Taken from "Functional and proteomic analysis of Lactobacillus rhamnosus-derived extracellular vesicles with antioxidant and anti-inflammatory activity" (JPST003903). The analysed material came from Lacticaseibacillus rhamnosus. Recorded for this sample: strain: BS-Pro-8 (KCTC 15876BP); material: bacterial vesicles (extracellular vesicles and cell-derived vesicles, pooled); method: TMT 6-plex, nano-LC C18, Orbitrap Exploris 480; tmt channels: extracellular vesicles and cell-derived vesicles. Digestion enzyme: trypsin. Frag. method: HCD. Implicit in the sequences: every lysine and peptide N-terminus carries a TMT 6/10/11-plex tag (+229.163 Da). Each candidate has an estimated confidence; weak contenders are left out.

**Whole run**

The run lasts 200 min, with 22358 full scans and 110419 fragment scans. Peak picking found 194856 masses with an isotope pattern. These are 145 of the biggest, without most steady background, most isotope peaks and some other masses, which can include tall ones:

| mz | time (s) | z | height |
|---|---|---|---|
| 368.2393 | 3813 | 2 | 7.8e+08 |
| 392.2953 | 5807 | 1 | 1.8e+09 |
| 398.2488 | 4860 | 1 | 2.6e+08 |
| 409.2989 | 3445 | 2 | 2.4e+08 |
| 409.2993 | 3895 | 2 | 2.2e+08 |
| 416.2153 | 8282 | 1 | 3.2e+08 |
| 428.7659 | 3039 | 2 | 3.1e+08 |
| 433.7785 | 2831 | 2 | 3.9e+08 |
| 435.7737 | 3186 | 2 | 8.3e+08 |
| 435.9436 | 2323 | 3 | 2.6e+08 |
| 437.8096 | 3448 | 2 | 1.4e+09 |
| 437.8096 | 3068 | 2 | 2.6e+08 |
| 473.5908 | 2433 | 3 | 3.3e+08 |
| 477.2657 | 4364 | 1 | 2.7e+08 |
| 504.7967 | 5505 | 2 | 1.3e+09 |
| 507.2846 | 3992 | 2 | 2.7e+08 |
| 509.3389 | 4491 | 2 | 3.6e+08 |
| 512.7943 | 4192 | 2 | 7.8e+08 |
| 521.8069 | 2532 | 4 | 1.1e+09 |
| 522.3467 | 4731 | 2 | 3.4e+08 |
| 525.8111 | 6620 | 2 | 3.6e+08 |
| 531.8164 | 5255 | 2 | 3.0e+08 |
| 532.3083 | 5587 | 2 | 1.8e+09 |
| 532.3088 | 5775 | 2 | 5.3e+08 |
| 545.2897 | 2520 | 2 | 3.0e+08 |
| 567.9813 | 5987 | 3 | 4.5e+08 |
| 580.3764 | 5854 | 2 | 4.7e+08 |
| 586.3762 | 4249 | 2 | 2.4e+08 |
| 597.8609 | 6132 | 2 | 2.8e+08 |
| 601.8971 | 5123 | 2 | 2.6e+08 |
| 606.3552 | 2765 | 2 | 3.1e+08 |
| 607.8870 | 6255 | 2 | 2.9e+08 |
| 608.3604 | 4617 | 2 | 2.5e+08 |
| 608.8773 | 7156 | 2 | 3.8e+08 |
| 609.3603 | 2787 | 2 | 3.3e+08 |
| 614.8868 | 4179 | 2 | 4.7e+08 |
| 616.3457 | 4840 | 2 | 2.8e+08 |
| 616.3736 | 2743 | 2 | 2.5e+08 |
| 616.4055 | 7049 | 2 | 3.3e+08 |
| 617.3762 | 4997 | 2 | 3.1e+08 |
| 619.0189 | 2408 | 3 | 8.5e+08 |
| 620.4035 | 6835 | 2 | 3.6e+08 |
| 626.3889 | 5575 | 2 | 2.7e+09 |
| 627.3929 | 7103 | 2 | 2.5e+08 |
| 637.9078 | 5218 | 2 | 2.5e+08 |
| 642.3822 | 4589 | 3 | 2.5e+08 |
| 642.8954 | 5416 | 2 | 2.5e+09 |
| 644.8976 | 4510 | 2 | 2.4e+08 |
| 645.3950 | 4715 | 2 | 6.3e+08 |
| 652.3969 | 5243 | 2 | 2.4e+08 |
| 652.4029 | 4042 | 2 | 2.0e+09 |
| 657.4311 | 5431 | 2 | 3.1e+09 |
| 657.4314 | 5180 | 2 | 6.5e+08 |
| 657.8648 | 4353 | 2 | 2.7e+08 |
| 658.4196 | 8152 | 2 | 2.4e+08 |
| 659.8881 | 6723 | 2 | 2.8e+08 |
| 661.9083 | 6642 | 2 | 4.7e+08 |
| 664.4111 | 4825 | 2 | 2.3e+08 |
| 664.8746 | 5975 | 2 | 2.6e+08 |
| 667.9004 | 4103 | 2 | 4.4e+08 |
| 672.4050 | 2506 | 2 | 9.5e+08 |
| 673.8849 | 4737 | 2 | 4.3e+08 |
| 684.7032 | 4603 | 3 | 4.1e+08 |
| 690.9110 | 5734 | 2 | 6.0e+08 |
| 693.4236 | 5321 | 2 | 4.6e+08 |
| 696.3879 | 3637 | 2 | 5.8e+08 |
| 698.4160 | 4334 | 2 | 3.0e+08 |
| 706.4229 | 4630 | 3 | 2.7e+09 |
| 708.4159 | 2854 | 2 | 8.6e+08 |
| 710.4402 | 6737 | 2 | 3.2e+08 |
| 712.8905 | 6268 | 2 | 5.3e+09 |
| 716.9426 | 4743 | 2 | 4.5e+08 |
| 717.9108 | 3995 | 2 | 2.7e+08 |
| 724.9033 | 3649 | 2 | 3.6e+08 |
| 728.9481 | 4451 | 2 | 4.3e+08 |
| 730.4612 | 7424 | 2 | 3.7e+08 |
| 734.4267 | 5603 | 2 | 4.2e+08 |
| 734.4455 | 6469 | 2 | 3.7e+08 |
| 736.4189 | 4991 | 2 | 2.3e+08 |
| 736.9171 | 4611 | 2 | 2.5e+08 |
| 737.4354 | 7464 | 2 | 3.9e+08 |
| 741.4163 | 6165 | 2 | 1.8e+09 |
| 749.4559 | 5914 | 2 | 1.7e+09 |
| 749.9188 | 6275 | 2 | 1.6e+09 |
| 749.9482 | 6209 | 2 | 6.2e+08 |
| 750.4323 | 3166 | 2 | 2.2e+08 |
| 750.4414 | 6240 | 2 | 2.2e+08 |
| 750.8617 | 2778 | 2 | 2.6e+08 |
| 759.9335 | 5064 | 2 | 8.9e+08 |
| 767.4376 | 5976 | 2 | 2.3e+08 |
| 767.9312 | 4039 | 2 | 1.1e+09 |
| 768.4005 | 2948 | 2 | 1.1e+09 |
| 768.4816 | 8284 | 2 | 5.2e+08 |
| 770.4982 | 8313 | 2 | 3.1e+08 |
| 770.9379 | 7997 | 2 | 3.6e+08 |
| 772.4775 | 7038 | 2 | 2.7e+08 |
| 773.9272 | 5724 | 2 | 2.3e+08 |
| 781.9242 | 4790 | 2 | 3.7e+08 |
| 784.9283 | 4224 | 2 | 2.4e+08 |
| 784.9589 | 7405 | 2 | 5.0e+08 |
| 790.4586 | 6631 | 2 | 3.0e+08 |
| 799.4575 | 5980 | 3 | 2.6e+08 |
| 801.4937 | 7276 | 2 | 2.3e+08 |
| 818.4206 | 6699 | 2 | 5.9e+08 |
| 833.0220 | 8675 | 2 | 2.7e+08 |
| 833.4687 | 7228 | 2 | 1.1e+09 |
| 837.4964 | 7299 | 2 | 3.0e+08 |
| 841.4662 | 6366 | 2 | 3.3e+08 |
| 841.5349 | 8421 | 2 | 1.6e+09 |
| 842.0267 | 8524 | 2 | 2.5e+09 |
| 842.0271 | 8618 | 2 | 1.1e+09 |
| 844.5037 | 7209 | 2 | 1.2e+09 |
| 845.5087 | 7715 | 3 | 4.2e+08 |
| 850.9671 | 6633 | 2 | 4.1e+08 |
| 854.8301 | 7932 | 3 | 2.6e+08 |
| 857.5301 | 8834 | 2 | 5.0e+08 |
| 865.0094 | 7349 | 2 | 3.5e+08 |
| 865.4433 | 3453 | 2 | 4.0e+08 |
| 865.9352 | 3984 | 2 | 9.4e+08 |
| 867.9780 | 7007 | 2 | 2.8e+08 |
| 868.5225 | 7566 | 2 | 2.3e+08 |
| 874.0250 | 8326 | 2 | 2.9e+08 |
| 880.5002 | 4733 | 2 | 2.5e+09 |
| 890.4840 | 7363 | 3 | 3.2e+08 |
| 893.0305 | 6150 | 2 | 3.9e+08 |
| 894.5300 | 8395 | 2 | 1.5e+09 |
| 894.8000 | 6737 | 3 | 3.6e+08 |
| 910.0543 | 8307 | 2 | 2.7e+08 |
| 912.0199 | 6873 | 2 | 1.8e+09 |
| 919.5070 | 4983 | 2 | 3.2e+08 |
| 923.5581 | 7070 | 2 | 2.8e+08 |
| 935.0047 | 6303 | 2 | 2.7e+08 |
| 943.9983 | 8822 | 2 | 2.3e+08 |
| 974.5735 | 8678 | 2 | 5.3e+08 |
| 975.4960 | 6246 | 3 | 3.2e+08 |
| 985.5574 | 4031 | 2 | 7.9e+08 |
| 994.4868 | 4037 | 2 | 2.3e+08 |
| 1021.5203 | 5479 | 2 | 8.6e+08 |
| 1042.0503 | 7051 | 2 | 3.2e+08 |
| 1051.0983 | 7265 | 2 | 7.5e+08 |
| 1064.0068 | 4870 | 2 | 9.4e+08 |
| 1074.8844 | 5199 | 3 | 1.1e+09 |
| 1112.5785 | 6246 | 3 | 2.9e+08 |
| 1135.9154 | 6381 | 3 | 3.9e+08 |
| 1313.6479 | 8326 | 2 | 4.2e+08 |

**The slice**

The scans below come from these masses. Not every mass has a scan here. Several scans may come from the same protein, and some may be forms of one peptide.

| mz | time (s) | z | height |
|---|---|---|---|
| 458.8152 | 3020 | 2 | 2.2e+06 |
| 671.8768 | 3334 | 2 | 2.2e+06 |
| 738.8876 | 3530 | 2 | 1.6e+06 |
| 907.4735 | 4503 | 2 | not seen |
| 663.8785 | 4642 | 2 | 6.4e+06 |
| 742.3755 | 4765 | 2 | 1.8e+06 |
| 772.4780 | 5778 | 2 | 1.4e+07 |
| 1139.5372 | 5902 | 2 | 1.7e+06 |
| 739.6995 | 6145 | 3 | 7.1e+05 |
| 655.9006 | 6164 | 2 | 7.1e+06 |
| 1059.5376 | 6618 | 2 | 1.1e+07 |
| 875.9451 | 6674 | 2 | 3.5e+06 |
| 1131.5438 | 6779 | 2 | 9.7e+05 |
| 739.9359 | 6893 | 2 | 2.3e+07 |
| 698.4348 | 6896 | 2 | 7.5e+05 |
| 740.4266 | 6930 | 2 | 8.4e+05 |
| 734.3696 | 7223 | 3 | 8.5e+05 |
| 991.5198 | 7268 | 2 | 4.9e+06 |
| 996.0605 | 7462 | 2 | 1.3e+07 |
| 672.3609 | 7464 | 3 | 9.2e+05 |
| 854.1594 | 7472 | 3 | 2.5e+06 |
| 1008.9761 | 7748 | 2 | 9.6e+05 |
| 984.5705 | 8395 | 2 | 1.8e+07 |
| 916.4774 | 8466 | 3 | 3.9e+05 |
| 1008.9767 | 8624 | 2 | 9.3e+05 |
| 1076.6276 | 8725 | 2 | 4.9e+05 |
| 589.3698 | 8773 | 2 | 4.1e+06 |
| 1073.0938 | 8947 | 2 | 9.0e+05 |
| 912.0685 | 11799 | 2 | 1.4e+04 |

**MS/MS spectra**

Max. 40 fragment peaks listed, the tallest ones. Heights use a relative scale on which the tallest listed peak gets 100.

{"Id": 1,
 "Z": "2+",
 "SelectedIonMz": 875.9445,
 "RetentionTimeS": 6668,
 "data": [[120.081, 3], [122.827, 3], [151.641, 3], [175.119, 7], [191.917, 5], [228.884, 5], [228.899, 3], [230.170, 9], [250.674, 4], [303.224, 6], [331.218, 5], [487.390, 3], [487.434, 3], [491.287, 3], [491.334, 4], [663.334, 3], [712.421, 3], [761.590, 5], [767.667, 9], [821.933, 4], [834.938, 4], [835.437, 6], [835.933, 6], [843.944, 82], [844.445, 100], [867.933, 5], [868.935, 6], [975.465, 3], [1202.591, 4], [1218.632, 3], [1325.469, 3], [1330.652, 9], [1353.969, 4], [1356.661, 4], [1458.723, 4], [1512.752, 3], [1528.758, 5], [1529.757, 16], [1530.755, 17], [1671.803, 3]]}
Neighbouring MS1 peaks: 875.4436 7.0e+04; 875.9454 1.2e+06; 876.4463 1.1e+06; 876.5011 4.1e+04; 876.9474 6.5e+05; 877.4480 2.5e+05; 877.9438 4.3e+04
Peak identities: 844.445 prec-64^2+ 13C; 843.944 prec-64^2+; 230.170 cleaved tag; 175.119 y1; 303.224 a1; 331.218 b1; 1202.591 y9; 712.421 b5-64; 975.465 y7; 120.081 immonium F; 663.334 b4; 1218.632 b9-64
Peptide call: TM[Oxidation]ANITYQNFFR
How sure: fairly confident, 90%
Source protein: Protein translocase subunit SecA (secA, A0A508Z065)

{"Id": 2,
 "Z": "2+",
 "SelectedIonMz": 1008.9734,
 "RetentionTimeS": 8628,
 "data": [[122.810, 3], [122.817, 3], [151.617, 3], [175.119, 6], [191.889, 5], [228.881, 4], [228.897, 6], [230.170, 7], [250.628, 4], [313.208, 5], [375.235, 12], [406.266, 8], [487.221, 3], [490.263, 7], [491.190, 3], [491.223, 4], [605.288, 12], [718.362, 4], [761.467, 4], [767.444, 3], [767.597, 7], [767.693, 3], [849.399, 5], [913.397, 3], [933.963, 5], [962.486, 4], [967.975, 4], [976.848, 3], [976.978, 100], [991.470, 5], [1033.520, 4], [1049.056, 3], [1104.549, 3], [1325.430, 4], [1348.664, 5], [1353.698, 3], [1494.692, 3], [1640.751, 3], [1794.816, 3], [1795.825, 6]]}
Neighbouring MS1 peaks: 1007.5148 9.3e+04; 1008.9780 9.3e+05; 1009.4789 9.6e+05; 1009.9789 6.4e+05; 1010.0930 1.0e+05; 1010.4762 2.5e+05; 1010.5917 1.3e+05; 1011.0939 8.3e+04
Peak identities: 976.978 prec-64^2+; 605.288 y5; 375.235 y3; 230.170 cleaved tag; 490.263 y4; 175.119 y1; 849.399 b5-64; 991.470 y9; 1348.664 b10-64; 718.362 b4-64; 1033.520 b7-64; 962.486 b6-64; 1104.549 y10; 913.397 b5; 1640.751 y14
Peptide call: M[Oxidation]FEEMIASIDDDVTR
How sure: fairly confident, 95%
Source protein: Protein translocase subunit SecA (secA, A0A508Z065)

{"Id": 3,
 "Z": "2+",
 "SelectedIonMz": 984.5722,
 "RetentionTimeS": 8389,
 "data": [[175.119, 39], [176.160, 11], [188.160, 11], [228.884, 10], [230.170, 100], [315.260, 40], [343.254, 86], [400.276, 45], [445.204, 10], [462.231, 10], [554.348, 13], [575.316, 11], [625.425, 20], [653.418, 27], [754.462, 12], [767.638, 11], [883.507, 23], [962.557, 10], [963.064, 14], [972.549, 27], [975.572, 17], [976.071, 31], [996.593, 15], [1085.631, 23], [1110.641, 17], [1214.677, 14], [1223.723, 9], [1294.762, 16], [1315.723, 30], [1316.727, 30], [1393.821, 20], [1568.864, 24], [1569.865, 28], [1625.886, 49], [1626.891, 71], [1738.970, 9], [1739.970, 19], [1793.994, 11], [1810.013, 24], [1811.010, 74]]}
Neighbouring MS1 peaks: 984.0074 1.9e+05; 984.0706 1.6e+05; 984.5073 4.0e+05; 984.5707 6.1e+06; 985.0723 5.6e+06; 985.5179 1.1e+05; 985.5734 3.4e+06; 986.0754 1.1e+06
Peak identities: 230.170 cleaved tag; 343.254 b1; 1626.891 y17 13C; 1625.886 y17; 400.276 b2; 315.260 a1; 175.119 y1; 976.071 prec-18^2+ 13C; 1316.727 y13 13C; 1315.723 y13; 1569.865 y16 13C; 972.549 y10; 653.418 b5; 1568.864 y16; 883.507 b7; 1085.631 y11; 625.425 a5; 1393.821 b13; 975.572 prec-18^2+; 1110.641 b10; 1294.762 b12; 996.593 b8; 1214.677 y12; 554.348 b4; 754.462 b6; 575.316 y5; 462.231 y4; 445.204 y4-17; 1223.723 b11
Peptide call: LGPGVTELGGLAVIGTER
How sure: confident, 99%
Source protein: Protein translocase subunit SecA (secA, A0A508Z065)

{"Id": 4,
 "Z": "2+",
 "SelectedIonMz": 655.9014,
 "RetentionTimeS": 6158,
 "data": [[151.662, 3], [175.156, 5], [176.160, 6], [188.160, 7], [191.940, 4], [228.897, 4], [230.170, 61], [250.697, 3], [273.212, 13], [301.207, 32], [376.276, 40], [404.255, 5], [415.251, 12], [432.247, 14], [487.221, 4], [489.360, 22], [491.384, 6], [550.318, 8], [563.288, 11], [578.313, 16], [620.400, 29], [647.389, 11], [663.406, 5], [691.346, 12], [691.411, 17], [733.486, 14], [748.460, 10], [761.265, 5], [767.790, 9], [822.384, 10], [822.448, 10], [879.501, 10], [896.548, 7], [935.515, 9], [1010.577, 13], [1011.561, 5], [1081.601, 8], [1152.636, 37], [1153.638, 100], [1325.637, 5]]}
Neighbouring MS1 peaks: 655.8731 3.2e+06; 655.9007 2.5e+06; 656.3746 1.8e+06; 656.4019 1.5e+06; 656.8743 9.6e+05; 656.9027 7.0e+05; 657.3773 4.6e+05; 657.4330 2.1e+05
Peak identities: 230.170 cleaved tag; 376.276 y1; 301.207 b1; 620.400 y3; 489.360 y2; 578.313 b3; 733.486 y4; 273.212 a1; 415.251 b2; 647.389 prec-17^2+; 935.515 b6; 550.318 a3; 896.548 y5
Peptide call: ANYIMLK
How sure: confident, 99%
Source protein: Protein translocase subunit SecA (secA, A0A508Z065)
Probable co-eluting peptide: AMMQMIK (2+, m/z 655.87): 432.247 b2; 563.288 b3; 691.346 b4; 748.460 y4; 822.384 b5; 879.501 y5

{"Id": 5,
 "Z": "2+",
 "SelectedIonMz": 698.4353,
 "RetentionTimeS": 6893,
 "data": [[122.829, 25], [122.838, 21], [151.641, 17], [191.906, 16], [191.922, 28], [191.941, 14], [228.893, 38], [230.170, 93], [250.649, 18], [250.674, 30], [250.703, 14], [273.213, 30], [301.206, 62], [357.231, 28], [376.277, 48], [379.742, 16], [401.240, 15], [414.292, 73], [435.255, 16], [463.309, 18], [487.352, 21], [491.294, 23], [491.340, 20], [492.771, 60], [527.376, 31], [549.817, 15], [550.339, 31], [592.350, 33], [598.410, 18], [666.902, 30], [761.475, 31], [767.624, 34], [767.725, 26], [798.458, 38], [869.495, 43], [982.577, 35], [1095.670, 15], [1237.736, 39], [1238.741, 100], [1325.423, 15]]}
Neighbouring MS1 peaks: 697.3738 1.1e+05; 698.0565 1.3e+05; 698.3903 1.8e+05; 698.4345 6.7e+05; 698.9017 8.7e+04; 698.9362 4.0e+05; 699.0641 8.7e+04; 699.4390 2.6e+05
Peak identities: 230.170 cleaved tag; 414.292 b2; 301.206 b1; 376.277 y1; 869.495 y6; 798.458 y5; 982.577 y7; 550.339 y3; 527.376 b3; 273.213 a1; 598.410 b4; 463.309 y2; 435.255 y6^2+; 1095.670 y8
Peptide call: AILATFSSK
How sure: confident, 99%
Source protein: IclR family transcriptional regulator (CYJ91_13610, A0AAP8IZC4)

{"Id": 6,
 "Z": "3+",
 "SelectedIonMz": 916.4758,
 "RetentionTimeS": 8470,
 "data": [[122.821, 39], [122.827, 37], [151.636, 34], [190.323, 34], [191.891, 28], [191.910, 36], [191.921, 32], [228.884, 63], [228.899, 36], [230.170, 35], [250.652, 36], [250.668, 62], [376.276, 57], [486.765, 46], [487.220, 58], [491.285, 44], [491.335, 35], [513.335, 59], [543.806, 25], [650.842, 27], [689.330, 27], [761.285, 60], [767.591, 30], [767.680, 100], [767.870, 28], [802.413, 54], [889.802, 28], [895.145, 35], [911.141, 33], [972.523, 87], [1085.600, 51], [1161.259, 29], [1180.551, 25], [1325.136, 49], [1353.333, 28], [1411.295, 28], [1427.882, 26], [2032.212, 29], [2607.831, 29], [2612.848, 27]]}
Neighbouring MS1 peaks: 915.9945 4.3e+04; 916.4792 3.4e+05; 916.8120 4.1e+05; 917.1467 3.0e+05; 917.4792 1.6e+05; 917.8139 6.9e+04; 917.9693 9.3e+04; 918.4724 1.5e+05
Peak identities: 972.523 b7; 513.335 y2; 376.276 y1; 802.413 b5; 1085.600 b8; 895.145 prec-64^3+; 230.170 cleaved tag; 689.330 b4
Peptide call: SQDELIGLLADM[Oxidation]AENNFQHK
How sure: fairly confident, 90%
Source protein: Protein translocase subunit SecA (secA, A0A508Z065)

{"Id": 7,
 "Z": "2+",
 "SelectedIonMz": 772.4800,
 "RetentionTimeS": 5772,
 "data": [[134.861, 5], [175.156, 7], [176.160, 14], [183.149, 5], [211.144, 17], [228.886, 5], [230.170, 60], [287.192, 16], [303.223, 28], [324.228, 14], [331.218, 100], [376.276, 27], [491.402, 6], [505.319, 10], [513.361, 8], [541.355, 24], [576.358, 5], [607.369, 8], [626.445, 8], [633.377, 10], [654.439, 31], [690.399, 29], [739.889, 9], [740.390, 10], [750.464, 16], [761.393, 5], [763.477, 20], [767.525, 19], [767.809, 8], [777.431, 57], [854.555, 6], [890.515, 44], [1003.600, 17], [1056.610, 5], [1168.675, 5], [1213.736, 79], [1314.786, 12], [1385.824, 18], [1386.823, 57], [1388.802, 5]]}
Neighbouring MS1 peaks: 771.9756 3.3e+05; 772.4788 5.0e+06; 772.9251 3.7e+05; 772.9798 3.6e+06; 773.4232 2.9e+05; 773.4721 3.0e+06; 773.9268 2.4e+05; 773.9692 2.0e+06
Peak identities: 331.218 b1; 1213.736 y10; 230.170 cleaved tag; 777.431 y6; 890.515 y7; 654.439 b4; 690.399 y5; 303.223 a1; 376.276 y1; 541.355 b3; 763.477 prec-18^2+; 767.525 b5; 1003.600 y8; 211.144 internal-PL; 324.228 internal-PLI; 505.319 y2; 633.377 y4; 626.445 a4; 607.369 y10^2+; 513.361 a3; 854.555 b6; 183.149 internal-PL-28; 576.358 y3; 1168.675 b10
Peptide call: TPLIISGGAEK
How sure: confident, 99%
Source protein: Protein translocase subunit SecA (secA, A0A508Z065)

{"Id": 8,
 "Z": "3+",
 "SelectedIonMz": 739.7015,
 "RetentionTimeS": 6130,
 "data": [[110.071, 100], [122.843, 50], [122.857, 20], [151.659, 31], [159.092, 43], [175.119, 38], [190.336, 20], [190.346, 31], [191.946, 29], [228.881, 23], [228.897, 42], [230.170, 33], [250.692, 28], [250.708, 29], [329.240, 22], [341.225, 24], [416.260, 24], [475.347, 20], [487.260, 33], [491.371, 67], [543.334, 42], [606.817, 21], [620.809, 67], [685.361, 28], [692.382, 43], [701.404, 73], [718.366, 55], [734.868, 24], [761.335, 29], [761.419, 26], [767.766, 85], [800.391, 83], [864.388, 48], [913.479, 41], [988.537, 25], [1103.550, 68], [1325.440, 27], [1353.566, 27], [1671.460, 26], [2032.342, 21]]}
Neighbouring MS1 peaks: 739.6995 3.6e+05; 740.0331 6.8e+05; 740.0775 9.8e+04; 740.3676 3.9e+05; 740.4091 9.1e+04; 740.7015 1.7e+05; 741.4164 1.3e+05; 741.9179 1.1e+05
Peak identities: 110.071 immonium H; 800.391 y7-64; 701.404 b5; 1103.550 b8; 620.809 b9^2+; 718.366 prec-64^3+; 864.388 y7; 159.092 immonium W; 543.334 b3; 913.479 y8-64; 175.119 y1; 230.170 cleaved tag; 685.361 y6-64; 988.537 b7; 734.868 b11^2+; 416.260 y3; 329.240 b1
Peptide call: VVDSAWTDHIDAM[Oxidation]DQLR
How sure: confident, 99%
Source protein: Protein translocase subunit SecA (secA, A0A508Z065)

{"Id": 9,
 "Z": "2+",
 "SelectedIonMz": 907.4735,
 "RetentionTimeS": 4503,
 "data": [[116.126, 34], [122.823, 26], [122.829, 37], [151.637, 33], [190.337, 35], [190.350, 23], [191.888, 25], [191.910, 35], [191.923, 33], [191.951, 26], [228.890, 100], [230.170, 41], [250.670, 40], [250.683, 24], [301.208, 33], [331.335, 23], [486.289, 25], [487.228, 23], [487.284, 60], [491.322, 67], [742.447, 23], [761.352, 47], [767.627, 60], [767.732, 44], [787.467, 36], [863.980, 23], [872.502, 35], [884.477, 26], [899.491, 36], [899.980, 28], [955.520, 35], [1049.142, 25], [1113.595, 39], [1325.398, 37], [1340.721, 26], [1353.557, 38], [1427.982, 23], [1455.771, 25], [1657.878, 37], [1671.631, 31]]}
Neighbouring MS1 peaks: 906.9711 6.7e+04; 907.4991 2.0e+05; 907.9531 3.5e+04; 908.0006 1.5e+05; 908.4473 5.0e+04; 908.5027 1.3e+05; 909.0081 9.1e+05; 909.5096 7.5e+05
Peak identities: no ion series assigned
Peptide call: not identified

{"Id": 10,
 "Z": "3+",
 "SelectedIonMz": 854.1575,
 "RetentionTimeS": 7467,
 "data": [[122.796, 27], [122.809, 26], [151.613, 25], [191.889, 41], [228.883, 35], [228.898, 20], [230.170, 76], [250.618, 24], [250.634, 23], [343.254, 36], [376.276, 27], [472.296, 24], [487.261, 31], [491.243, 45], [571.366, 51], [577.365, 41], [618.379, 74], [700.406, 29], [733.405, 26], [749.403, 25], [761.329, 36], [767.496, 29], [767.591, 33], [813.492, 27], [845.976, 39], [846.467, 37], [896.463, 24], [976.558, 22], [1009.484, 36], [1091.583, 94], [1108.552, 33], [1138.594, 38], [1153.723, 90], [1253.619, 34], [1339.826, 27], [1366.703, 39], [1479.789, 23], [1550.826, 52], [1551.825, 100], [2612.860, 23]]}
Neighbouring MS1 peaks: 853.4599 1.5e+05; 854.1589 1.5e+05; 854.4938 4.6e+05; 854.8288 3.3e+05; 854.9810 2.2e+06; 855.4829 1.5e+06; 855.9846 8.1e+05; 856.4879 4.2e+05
Peak identities: 1153.723 y8; 230.170 cleaved tag; 577.365 y8^2+; 1009.484 b6; 1108.552 b7; 1339.826 y10; 749.403 b4; 472.296 b2
Peptide call: EIYNMEVISVPTNKPVIR
How sure: fairly confident, 85%
Source protein: Protein translocase subunit SecA (secA, A0A508Z065)

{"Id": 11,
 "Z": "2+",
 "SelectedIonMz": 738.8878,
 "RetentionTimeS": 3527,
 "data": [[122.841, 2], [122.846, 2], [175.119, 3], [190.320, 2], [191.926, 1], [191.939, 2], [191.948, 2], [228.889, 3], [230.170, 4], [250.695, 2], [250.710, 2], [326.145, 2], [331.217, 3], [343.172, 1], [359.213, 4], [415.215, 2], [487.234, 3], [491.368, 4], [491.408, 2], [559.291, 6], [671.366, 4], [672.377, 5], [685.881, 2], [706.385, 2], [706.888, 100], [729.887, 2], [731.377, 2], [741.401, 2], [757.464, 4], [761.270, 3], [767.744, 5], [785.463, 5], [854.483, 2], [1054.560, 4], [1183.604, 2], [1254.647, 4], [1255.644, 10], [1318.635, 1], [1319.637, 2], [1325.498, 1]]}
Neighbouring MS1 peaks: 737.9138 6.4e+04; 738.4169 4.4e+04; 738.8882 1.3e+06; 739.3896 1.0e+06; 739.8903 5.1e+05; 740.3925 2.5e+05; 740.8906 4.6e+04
Peak identities: 706.888 prec-64^2+; 559.291 b3; 672.377 b4; 785.463 b5; 1054.560 y10-64; 359.213 b1; 757.464 a5; 230.170 cleaved tag; 175.119 y1; 331.217 a1; 729.887 prec-18^2+; 854.483 y8-64; 741.401 y7-64; 343.172 y3-17
Peptide call: EAEIIM[Oxidation]NAGQR
How sure: fairly confident, 90%
Source protein: Protein translocase subunit SecA (secA, A0A508Z065)

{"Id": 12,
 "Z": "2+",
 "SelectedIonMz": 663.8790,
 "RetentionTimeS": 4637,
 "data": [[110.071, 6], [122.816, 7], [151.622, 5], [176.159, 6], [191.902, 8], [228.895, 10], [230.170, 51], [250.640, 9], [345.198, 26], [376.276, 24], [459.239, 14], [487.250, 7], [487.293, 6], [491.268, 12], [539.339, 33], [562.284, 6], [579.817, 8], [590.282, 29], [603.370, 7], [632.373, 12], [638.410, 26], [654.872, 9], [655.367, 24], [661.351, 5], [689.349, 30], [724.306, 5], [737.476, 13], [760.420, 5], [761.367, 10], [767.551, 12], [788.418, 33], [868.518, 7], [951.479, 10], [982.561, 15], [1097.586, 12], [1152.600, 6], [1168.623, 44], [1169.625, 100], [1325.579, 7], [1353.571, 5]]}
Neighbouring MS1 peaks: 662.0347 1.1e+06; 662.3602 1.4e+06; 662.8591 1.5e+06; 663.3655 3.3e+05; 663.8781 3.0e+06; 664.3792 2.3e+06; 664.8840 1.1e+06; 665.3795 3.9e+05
Peak identities: 230.170 cleaved tag; 539.339 y2; 788.418 b5; 689.349 b4; 590.282 b3; 345.198 b1; 638.410 y3; 376.276 y1; 655.367 prec-17^2+; 982.561 y6; 459.239 b2; 737.476 y4; 951.479 b6; 654.872 prec-18^2+; 868.518 y5; 562.284 a3; 661.351 a4; 760.420 a5
Peptide call: DNMVVYK
How sure: confident, 99%
Source protein: Protein translocase subunit SecA (secA, A0A508Z065)

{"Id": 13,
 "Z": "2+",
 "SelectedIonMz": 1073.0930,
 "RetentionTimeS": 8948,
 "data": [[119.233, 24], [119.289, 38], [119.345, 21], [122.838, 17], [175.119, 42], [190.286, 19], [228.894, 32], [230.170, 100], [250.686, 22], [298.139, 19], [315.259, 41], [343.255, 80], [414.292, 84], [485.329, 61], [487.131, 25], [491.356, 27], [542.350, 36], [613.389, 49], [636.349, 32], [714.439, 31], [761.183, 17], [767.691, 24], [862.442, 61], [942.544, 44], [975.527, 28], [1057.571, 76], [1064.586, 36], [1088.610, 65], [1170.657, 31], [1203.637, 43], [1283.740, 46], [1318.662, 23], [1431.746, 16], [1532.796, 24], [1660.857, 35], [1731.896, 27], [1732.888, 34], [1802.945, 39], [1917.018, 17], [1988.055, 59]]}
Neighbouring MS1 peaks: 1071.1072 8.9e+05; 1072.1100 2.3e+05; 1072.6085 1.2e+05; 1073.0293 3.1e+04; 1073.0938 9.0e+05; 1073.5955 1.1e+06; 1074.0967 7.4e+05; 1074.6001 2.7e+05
Peak identities: 230.170 cleaved tag; 414.292 b2; 343.255 b1; 1057.571 b9; 1088.610 y10; 862.442 y8; 485.329 b3; 613.389 b5; 1283.740 b11; 942.544 b8; 1203.637 y11; 175.119 y1; 315.259 a1; 1802.945 y18; 1064.586 prec-17^2+; 542.350 b4; 1660.857 y16; 1732.888 y17 13C; 636.349 y6; 714.439 b6; 1170.657 b10; 975.527 y9; 1731.896 y17; 1532.796 y14; 1318.662 y12; 298.139 internal-PEA; 1431.746 y13
Peptide call: LAAGATLDDILPEAFATAR
How sure: confident, 99%
Source protein: Protein translocase subunit SecA (secA, A0A508Z065)

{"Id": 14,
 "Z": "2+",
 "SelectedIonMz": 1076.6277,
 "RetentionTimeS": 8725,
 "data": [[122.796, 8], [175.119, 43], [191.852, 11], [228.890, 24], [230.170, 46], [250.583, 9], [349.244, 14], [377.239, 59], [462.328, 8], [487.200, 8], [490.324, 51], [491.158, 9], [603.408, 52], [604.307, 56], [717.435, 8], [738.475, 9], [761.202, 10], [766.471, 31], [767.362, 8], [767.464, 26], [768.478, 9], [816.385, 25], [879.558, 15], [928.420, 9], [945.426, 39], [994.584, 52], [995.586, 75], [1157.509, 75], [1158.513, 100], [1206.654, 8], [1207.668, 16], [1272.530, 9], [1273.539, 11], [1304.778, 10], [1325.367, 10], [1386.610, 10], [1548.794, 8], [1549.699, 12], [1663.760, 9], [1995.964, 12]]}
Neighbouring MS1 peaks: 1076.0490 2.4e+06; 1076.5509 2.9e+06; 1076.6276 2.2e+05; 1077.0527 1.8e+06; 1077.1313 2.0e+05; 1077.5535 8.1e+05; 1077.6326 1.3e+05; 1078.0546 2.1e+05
Peak identities: 230.170 cleaved tag; 1207.668 b9; 1304.778 y10; 717.435 b5
Peptide call: TLTATMPVYLNALTGK
How sure: tentative, 60%
Source protein: Protein translocase subunit SecA (secA, A0A508Z065), if the peptide is right

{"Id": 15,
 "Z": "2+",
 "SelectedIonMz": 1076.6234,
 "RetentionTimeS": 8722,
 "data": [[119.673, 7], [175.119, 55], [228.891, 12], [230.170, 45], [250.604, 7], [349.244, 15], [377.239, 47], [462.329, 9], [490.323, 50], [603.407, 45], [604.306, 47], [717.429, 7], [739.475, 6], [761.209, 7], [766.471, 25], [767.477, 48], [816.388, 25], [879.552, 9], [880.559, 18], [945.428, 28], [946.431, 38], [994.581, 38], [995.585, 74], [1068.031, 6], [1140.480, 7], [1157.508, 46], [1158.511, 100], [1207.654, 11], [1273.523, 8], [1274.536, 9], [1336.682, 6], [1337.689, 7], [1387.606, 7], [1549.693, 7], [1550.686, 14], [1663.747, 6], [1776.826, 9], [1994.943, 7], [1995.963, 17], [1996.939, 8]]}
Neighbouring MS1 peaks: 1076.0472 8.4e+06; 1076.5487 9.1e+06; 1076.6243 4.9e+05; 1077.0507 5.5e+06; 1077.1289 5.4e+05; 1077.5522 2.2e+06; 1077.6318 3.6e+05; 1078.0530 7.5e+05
Peak identities: 230.170 cleaved tag; 1207.654 b9; 717.429 b5
Peptide call: TLTATMPVYLNALTGK
How sure: tentative, 60%
Source protein: Protein translocase subunit SecA (secA, A0A508Z065), if the peptide is right

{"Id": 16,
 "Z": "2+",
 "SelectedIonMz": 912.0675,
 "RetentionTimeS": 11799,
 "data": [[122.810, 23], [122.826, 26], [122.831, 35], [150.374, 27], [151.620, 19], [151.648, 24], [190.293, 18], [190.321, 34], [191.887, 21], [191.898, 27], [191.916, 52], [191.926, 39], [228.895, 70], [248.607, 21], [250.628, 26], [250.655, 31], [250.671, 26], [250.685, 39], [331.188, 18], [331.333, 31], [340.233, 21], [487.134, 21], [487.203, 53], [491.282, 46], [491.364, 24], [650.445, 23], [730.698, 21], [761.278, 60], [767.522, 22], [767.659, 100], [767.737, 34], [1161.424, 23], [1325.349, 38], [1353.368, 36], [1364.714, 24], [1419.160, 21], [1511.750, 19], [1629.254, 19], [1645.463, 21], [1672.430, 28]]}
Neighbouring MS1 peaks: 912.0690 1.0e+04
Peak identities: no ion series assigned
Peptide call: no peptide assigned

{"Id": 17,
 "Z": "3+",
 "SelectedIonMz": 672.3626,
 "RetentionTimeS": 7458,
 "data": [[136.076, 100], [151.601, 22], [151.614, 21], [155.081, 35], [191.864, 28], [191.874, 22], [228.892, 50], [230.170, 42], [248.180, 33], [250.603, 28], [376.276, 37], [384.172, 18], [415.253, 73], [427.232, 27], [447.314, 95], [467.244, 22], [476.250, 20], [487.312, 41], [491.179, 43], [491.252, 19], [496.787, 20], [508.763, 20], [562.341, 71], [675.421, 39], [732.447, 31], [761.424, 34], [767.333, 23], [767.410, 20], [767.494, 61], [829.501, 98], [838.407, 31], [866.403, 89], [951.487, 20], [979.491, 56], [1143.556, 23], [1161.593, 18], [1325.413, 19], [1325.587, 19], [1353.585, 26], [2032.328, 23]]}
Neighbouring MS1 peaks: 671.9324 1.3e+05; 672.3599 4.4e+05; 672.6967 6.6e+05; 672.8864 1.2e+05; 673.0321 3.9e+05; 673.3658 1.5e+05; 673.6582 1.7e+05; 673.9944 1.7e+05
Peak identities: 136.076 immonium Y; 447.314 y2; 866.403 b6; 562.341 y3; 979.491 b7; 230.170 cleaved tag; 675.421 y4; 376.276 y1; 838.407 a6; 767.333 b5; 951.487 a7; 491.252 internal-DVLY
Peptide call: VDSPDVLYPTLDAK plus an aluminium ion in place of three protons (+23.958 Da), site not determined
How sure: fairly confident, 90%
Source protein: Protein translocase subunit SecA (secA, A0A508Z065)

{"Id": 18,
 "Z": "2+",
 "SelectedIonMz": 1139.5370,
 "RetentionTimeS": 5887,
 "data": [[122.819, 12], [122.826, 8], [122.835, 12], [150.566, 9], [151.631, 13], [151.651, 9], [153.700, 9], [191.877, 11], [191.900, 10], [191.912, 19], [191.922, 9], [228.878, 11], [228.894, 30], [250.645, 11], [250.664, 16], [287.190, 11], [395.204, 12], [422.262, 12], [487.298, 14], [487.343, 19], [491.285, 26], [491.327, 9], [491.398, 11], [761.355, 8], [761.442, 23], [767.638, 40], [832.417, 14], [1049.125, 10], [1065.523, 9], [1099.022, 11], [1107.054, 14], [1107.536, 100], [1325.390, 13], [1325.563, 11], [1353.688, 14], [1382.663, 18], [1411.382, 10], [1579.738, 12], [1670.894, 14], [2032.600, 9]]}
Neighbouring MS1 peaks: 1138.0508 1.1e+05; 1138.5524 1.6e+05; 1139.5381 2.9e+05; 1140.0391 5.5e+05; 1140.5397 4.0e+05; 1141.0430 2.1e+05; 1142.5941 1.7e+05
Peak identities: 1107.536 prec-64^2+; 1382.663 y11; 832.417 b6-64; 395.204 y3; 422.262 a2; 1579.738 y13-64; 287.190 b1
Peptide call: GYGQM[Oxidation]NPLVEYQEEGYR
How sure: tentative, 60%
Source protein: Protein translocase subunit SecA (secA, A0A508Z065), if the peptide is right

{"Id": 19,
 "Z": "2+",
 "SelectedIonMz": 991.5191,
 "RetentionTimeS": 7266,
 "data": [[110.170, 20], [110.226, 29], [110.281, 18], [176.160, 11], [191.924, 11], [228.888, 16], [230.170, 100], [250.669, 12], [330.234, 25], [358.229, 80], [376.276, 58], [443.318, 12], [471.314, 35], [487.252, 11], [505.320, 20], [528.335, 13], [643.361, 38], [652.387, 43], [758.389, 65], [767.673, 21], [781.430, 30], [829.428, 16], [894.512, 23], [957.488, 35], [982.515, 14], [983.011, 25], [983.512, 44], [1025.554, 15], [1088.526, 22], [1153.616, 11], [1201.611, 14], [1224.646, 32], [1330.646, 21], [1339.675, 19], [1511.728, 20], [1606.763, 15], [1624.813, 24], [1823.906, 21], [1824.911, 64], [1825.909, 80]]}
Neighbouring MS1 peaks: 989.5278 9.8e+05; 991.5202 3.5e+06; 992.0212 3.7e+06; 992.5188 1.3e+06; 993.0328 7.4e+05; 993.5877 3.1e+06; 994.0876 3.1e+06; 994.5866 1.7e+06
Peak identities: 230.170 cleaved tag; 358.229 b1; 758.389 b5; 376.276 y1; 983.512 prec-17^2+ 13C; 652.387 y3; 643.361 b4; 471.314 b2; 957.488 b7; 1224.646 y8; 781.430 y4; 330.234 a1; 983.011 prec-17^2+; 1624.813 y12; 894.512 y5; 1088.526 b8; 1330.646 b10; 505.320 y2; 1511.728 y11; 1339.675 y9; 829.428 b6; 1025.554 y6; 1606.763 b12; 1201.611 b9; 982.515 prec-18^2+; 528.335 b3; 443.318 a2; 1153.616 y7
Peptide call: QLGDDAQMLEFEK
How sure: confident, 99%
Source protein: Protein translocase subunit SecA (secA, A0A508Z065)

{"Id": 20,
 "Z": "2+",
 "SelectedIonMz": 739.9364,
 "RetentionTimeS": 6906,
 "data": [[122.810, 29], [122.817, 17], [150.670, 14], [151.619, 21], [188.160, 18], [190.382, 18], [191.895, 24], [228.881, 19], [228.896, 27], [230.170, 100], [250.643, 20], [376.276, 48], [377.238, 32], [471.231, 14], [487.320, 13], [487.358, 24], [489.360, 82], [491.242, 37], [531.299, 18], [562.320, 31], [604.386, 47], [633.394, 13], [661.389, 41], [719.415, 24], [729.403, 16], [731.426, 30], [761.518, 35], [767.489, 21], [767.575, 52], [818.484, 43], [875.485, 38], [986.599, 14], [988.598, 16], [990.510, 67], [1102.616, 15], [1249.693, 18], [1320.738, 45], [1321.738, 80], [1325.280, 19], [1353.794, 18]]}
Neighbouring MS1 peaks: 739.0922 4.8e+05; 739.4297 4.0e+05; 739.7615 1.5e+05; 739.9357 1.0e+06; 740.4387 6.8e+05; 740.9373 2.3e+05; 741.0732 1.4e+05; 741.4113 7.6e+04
Peak identities: 230.170 cleaved tag; 489.360 y2; 990.510 b7; 376.276 y1; 604.386 y3; 818.484 y5; 661.389 b4; 875.485 b6; 377.238 b1; 562.320 b3; 731.426 prec-17^2+; 719.415 y4; 988.598 y7; 633.394 a4
Peptide call: FNAVVDDIK
How sure: confident, 99%
Source protein: Protein translocase subunit SecA (secA, A0A508Z065)

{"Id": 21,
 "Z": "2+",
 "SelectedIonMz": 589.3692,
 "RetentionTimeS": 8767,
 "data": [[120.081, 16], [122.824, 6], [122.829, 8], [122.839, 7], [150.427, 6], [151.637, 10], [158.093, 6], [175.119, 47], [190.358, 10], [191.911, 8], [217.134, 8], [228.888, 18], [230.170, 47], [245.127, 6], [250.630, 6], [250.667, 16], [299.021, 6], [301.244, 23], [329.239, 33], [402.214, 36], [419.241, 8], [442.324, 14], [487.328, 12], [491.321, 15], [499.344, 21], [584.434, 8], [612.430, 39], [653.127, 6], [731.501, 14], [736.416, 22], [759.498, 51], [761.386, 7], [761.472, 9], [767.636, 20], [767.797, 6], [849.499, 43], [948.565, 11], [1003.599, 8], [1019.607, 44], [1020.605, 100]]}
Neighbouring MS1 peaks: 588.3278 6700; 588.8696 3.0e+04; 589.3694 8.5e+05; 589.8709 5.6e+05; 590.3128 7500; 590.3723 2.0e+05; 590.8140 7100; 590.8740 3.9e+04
Peak identities: 759.498 b5; 230.170 cleaved tag; 175.119 y1; 849.499 y7; 612.430 b4; 402.214 y3-17; 329.239 b1; 301.244 a1; 736.416 y6; 499.344 b3; 120.081 immonium F; 442.324 b2; 731.501 a5; 584.434 a4; 419.241 y3; 217.134 internal-FP-28; 245.127 internal-FP; 158.093 y1-17
Peptide call: VLGLFPFR
How sure: confident, 99%
Source protein: Protein translocase subunit SecA (secA, A0A508Z065)

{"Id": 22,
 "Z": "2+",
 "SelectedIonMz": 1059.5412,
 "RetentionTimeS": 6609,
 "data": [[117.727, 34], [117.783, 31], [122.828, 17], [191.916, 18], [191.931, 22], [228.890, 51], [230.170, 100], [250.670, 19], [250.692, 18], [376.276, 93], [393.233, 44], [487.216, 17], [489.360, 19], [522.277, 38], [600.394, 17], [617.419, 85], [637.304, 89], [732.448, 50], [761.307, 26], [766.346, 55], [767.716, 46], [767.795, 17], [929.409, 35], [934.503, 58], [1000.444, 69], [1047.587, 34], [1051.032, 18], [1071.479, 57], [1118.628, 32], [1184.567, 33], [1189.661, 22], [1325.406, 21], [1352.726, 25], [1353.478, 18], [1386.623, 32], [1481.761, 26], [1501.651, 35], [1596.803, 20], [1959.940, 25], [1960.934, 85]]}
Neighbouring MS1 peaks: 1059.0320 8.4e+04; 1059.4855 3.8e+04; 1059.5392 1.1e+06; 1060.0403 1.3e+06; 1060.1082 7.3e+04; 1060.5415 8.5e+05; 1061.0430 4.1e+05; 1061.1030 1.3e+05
Peak identities: 230.170 cleaved tag; 376.276 y1; 637.304 b3; 617.419 y3; 1000.444 b6; 934.503 y6; 1071.479 b7; 766.346 b4; 732.448 y4; 393.233 b1; 522.277 b2; 1501.651 b11; 929.409 b5; 1047.587 y7; 1184.567 b8; 1118.628 y8; 1386.623 b10; 1481.761 y11; 1352.726 y10; 1189.661 y9; 1596.803 y12; 489.360 y2; 1051.032 prec-17^2+; 600.394 y3-17
Peptide call: YEDEYAALSDDQLK
How sure: confident, 99%
Source protein: Protein translocase subunit SecA (secA, A0A508Z065)

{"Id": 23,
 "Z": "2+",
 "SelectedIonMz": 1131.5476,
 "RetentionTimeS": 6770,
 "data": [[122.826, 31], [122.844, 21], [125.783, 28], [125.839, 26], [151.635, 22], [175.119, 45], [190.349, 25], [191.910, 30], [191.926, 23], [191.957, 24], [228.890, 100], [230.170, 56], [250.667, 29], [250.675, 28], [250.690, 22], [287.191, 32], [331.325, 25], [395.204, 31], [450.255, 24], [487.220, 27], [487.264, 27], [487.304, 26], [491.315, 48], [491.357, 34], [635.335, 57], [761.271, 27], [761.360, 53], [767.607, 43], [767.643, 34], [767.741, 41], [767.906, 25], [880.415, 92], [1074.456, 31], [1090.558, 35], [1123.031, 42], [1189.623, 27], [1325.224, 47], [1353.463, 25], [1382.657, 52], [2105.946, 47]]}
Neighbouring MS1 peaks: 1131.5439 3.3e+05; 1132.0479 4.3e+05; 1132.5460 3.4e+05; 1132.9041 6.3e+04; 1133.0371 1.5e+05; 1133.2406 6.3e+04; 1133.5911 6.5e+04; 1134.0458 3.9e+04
Peak identities: 880.415 b6; 635.335 b4; 230.170 cleaved tag; 1382.657 y11; 175.119 y1; 1123.031 prec-17^2+; 1090.558 b8; 287.191 b1; 395.204 y3; 1189.623 b9; 450.255 b2
Peptide call: GYGQMNPLVEYQEEGYR
How sure: fairly confident, 90%
Source protein: Protein translocase subunit SecA (secA, A0A508Z065)

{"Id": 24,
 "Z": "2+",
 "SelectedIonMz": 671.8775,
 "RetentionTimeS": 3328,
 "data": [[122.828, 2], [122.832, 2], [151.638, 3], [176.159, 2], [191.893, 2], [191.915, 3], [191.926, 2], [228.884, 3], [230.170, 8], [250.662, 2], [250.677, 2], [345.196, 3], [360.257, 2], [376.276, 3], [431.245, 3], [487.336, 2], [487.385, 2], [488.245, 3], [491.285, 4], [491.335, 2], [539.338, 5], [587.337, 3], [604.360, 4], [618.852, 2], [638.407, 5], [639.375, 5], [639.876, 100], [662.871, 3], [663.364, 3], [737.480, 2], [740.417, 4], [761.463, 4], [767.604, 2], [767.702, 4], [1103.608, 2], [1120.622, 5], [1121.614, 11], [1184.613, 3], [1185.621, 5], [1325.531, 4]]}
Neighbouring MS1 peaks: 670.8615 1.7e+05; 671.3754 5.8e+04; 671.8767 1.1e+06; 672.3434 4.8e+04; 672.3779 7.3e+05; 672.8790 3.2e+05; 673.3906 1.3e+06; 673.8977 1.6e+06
Relative to scan 12, this peptide measures about 16.00 Da heavier. The peaks in common include scan 12's b1, y1, y2, y3 and y4.
Peak identities: 639.876 prec-64^2+; 230.170 cleaved tag; 539.338 y2; 638.407 y3; 740.417 b5-64; 431.245 a2; 663.364 prec-17^2+; 662.871 prec-18^2+; 376.276 y1; 345.196 b1; 737.480 y4
Peptide call: DNM[Oxidation]VVYK
How sure: fairly confident, 90%
Source protein: Protein translocase subunit SecA (secA, A0A508Z065)

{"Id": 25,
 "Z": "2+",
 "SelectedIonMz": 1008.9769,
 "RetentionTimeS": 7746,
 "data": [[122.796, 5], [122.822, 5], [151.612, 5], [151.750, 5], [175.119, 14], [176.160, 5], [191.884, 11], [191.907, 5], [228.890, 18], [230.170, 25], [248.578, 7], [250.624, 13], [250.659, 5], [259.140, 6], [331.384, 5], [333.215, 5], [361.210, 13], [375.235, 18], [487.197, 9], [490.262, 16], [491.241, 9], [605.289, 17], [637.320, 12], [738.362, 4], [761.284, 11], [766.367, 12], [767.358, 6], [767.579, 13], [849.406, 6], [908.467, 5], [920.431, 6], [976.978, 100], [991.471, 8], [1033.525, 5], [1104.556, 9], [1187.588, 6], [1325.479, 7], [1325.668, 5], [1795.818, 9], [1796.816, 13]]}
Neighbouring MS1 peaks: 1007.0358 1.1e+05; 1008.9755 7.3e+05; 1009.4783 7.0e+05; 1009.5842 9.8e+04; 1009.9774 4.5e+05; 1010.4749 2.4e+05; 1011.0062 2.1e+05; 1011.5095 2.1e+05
The same precursor as scan 2, but 15 min earlier. A modification may sit on another residue here, which would move the fragments between the two sites. Recurring here: scan 2's y1, y3, y4, y5, y9 and y10.
Peak identities: 976.978 prec-64^2+; 230.170 cleaved tag; 375.235 y3; 605.289 y5; 490.262 y4; 175.119 y1; 361.210 b1; 766.367 b4; 637.320 b3; 1104.556 y10; 991.471 y9; 259.140 y2-17; 849.406 b5-64; 920.431 y8; 1187.588 y11-64; 1033.525 b7-64; 333.215 a1
Peptide call: MFEEM[Oxidation]IASIDDDVTR
How sure: confident, 99%
Source protein: Protein translocase subunit SecA (secA, A0A508Z065)

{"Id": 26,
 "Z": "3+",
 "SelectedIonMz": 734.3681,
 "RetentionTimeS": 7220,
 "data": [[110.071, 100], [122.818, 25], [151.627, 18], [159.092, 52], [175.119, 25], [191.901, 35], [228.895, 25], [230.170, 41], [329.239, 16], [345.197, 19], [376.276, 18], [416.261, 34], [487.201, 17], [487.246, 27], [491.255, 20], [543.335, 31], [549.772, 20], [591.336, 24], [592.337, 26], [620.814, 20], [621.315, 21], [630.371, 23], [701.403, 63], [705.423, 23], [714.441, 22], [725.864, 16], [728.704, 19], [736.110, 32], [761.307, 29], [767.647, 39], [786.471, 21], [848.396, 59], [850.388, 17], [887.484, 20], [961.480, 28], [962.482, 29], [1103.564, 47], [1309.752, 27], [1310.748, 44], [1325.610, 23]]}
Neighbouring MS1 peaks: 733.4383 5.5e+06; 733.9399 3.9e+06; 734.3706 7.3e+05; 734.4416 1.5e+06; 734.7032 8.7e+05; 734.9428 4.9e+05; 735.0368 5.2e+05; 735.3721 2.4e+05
Compared with scan 8, this peptide measures about 16.00 Da lighter. The peaks in common include that scan's b1, b3, b5, b8, b9^2+, y1 and y3. Shifted by that mass: that scan's y7 to 848.396.
Peak identities: 110.071 immonium H; 701.403 b5; 848.396 y7; 159.092 immonium W; 1103.564 b8; 230.170 cleaved tag; 416.261 y3; 543.335 b3; 962.482 y8 13C; 961.480 y8; 175.119 y1; 630.371 b4; 621.315 b9^2+ 13C; 549.772 y9^2+; 620.814 b9^2+; 887.484 b6; 329.239 b1; 725.864 b11-18^2+
Peptide call: VVDSAWTDHIDAMDQLR
How sure: confident, 99%
Source protein: Protein translocase subunit SecA (secA, A0A508Z065)

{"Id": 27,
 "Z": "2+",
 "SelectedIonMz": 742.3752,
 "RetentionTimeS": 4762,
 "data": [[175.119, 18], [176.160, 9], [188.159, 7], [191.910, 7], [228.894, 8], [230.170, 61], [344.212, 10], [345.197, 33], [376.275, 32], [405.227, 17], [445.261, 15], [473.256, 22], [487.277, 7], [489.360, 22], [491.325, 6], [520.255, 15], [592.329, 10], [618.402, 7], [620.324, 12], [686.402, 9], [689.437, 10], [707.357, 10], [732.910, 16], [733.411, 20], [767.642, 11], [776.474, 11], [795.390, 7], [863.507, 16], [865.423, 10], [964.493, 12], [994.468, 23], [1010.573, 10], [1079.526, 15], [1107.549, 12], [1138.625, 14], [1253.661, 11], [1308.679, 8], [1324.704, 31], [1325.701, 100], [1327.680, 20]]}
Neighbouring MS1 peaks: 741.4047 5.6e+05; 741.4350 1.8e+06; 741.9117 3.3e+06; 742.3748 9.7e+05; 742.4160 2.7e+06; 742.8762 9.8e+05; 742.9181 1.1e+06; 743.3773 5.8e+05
Peak identities: 230.170 cleaved tag; 175.119 y1; 405.227 y3; 445.261 b2; 1079.526 b7; 520.255 y4; 964.493 b6; 344.212 b1; 686.402 b4
Peptide call: NTLQYDDVMR
How sure: confident, 99%
Source protein: Protein translocase subunit SecA (secA, A0A508Z065)
Probable co-eluting peptide: DQFSSAELK (2+, m/z 741.91): 376.275 y1; 473.256 b2; 489.360 y2; 618.402 y3; 620.324 b3; 689.437 y4; 707.357 b4; 776.474 y5; 863.507 y6; 865.423 b6; 994.468 b7; 1010.573 y7; 1107.549 b8; 1138.625 y8

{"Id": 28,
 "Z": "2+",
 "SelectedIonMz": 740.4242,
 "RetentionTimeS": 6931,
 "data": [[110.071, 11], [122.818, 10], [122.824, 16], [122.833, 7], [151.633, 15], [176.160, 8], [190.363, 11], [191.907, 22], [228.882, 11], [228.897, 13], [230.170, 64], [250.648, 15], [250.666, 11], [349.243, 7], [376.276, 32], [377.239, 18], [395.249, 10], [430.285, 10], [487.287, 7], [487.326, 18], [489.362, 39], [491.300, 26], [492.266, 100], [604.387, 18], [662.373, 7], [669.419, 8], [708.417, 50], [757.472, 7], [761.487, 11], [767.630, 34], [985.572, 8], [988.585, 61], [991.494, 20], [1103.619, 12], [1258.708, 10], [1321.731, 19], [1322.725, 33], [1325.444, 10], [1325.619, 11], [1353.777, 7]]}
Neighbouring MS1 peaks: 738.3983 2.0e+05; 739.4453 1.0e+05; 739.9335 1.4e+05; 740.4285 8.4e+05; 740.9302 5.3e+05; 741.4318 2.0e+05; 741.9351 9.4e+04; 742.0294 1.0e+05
Relative to scan 20, the neutral mass is about 0.98 Da heavier. The peaks in common include that scan's b1, y1, y2, y3 and y7. Shifted by that mass: that scan's b4 to 662.373, b7 to 991.494.
Peak identities: 492.266 b2; 230.170 cleaved tag; 988.585 y7; 489.362 y2; 376.276 y1; 991.494 b7; 604.387 y3; 377.239 b1; 1103.619 y8; 349.243 a1; 662.373 b4
Peptide call: FN[Deamidated]AVVDDIK
How sure: confident, 99%
Source protein: Protein translocase subunit SecA (secA, A0A508Z065)

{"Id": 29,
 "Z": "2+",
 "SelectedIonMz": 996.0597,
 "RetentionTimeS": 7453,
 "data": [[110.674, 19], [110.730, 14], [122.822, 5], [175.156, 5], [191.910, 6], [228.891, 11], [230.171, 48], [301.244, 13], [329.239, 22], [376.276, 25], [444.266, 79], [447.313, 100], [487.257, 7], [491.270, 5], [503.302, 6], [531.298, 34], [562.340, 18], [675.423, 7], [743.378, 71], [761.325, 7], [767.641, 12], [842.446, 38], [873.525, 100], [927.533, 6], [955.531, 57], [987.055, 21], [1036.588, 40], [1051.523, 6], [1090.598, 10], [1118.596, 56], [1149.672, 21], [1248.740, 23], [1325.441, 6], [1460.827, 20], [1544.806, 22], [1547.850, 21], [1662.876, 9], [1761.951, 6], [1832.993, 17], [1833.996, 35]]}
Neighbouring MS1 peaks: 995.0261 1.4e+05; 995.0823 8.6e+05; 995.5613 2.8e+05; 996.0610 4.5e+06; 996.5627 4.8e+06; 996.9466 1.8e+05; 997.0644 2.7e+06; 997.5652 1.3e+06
Compared with scan 17, this peptide measures about 23.96 Da lighter. Shared peaks include that scan's y1, y2, y3 and y4. Shifted by that mass: scan 17's b5 to 743.378, b6 to 842.446, b7 to 955.531.
Peak identities: 447.313 y2; 873.525 y6; 444.266 b2; 743.378 b5; 955.531 b7; 1118.596 b8; 230.171 cleaved tag; 1036.588 y7; 842.446 b6; 531.298 b3; 376.276 y1; 1248.740 y9; 1544.806 b12; 329.239 b1; 987.055 prec-18^2+; 1547.850 y12; 1149.672 y8; 1460.827 y11; 562.340 y3; 301.244 a1; 1090.598 a8; 1662.876 y13; 675.423 y4; 927.533 a7; 503.302 a3
Peptide call: VDSPDVLYPTLDAK
How sure: confident, 99%
Source protein: Protein translocase subunit SecA (secA, A0A508Z065)

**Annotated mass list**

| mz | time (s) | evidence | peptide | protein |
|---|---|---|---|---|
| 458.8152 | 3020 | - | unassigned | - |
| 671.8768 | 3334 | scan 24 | DNM[Oxidation]VVYK | secA |
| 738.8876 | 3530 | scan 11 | EAEIIM[Oxidation]NAGQR | secA |
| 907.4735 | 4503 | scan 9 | unassigned | - |
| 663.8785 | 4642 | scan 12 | DNMVVYK | secA |
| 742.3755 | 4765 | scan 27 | NTLQYDDVMR | secA |
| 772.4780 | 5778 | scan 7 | TPLIISGGAEK | secA |
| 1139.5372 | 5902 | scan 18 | GYGQM[Oxidation]NPLVEYQEEGYR (uncertain) | secA, if the peptide is right |
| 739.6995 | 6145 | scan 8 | VVDSAWTDHIDAM[Oxidation]DQLR | secA |
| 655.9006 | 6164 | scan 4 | ANYIMLK | secA |
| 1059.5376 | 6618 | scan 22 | YEDEYAALSDDQLK | secA |
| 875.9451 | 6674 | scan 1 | TM[Oxidation]ANITYQNFFR | secA |
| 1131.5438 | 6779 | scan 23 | GYGQMNPLVEYQEEGYR | secA |
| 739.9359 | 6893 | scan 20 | FNAVVDDIK | secA |
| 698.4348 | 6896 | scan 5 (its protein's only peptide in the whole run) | AILATFSSK | IclR family transcriptional regulator (A0AAP8IZC4) (rests on one peptide) |
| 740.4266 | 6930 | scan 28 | FN[Deamidated]AVVDDIK | secA |
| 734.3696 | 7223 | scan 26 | VVDSAWTDHIDAMDQLR | secA |
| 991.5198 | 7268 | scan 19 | QLGDDAQMLEFEK | secA |
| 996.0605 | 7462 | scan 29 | VDSPDVLYPTLDAK | secA |
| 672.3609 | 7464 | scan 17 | VDSPDVLYPTLDAK with an aluminium ion in place of three protons (+23.958 Da); the site is not settled | secA |
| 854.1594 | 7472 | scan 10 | EIYNMEVISVPTNKPVIR | secA |
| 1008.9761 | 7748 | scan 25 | MFEEM[Oxidation]IASIDDDVTR | secA |
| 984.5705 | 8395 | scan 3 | LGPGVTELGGLAVIGTER | secA |
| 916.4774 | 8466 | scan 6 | SQDELIGLLADM[Oxidation]AENNFQHK | secA |
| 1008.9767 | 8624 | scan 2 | M[Oxidation]FEEMIASIDDDVTR | secA |
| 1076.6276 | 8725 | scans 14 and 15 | TLTATMPVYLNALTGK (uncertain) | secA, if the peptide is right |
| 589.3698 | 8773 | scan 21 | VLGLFPFR | secA |
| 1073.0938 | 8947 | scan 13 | LAAGATLDDILPEAFATAR | secA |
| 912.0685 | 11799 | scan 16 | unassigned | - |

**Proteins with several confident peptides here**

- Scans 1, 2, 3, 4, 6, 7, 8, 10, 11, 12, 13, 17, 19, 20, 21, 22, 23, 24, 25, 26, 27, 28 and 29: 18 peptides of Protein translocase subunit SecA (secA, A0A508Z065). These scans cover residues 29-42, 52-70, 76-83, 187-193, 219-229, 296-302, 351-362, 383-423, 467-477, 495-512, 596-605, 680-699, 702-714, 720-736 and 743-774 of its 787 residues. Scans 14, 15 and 18 may belong here too.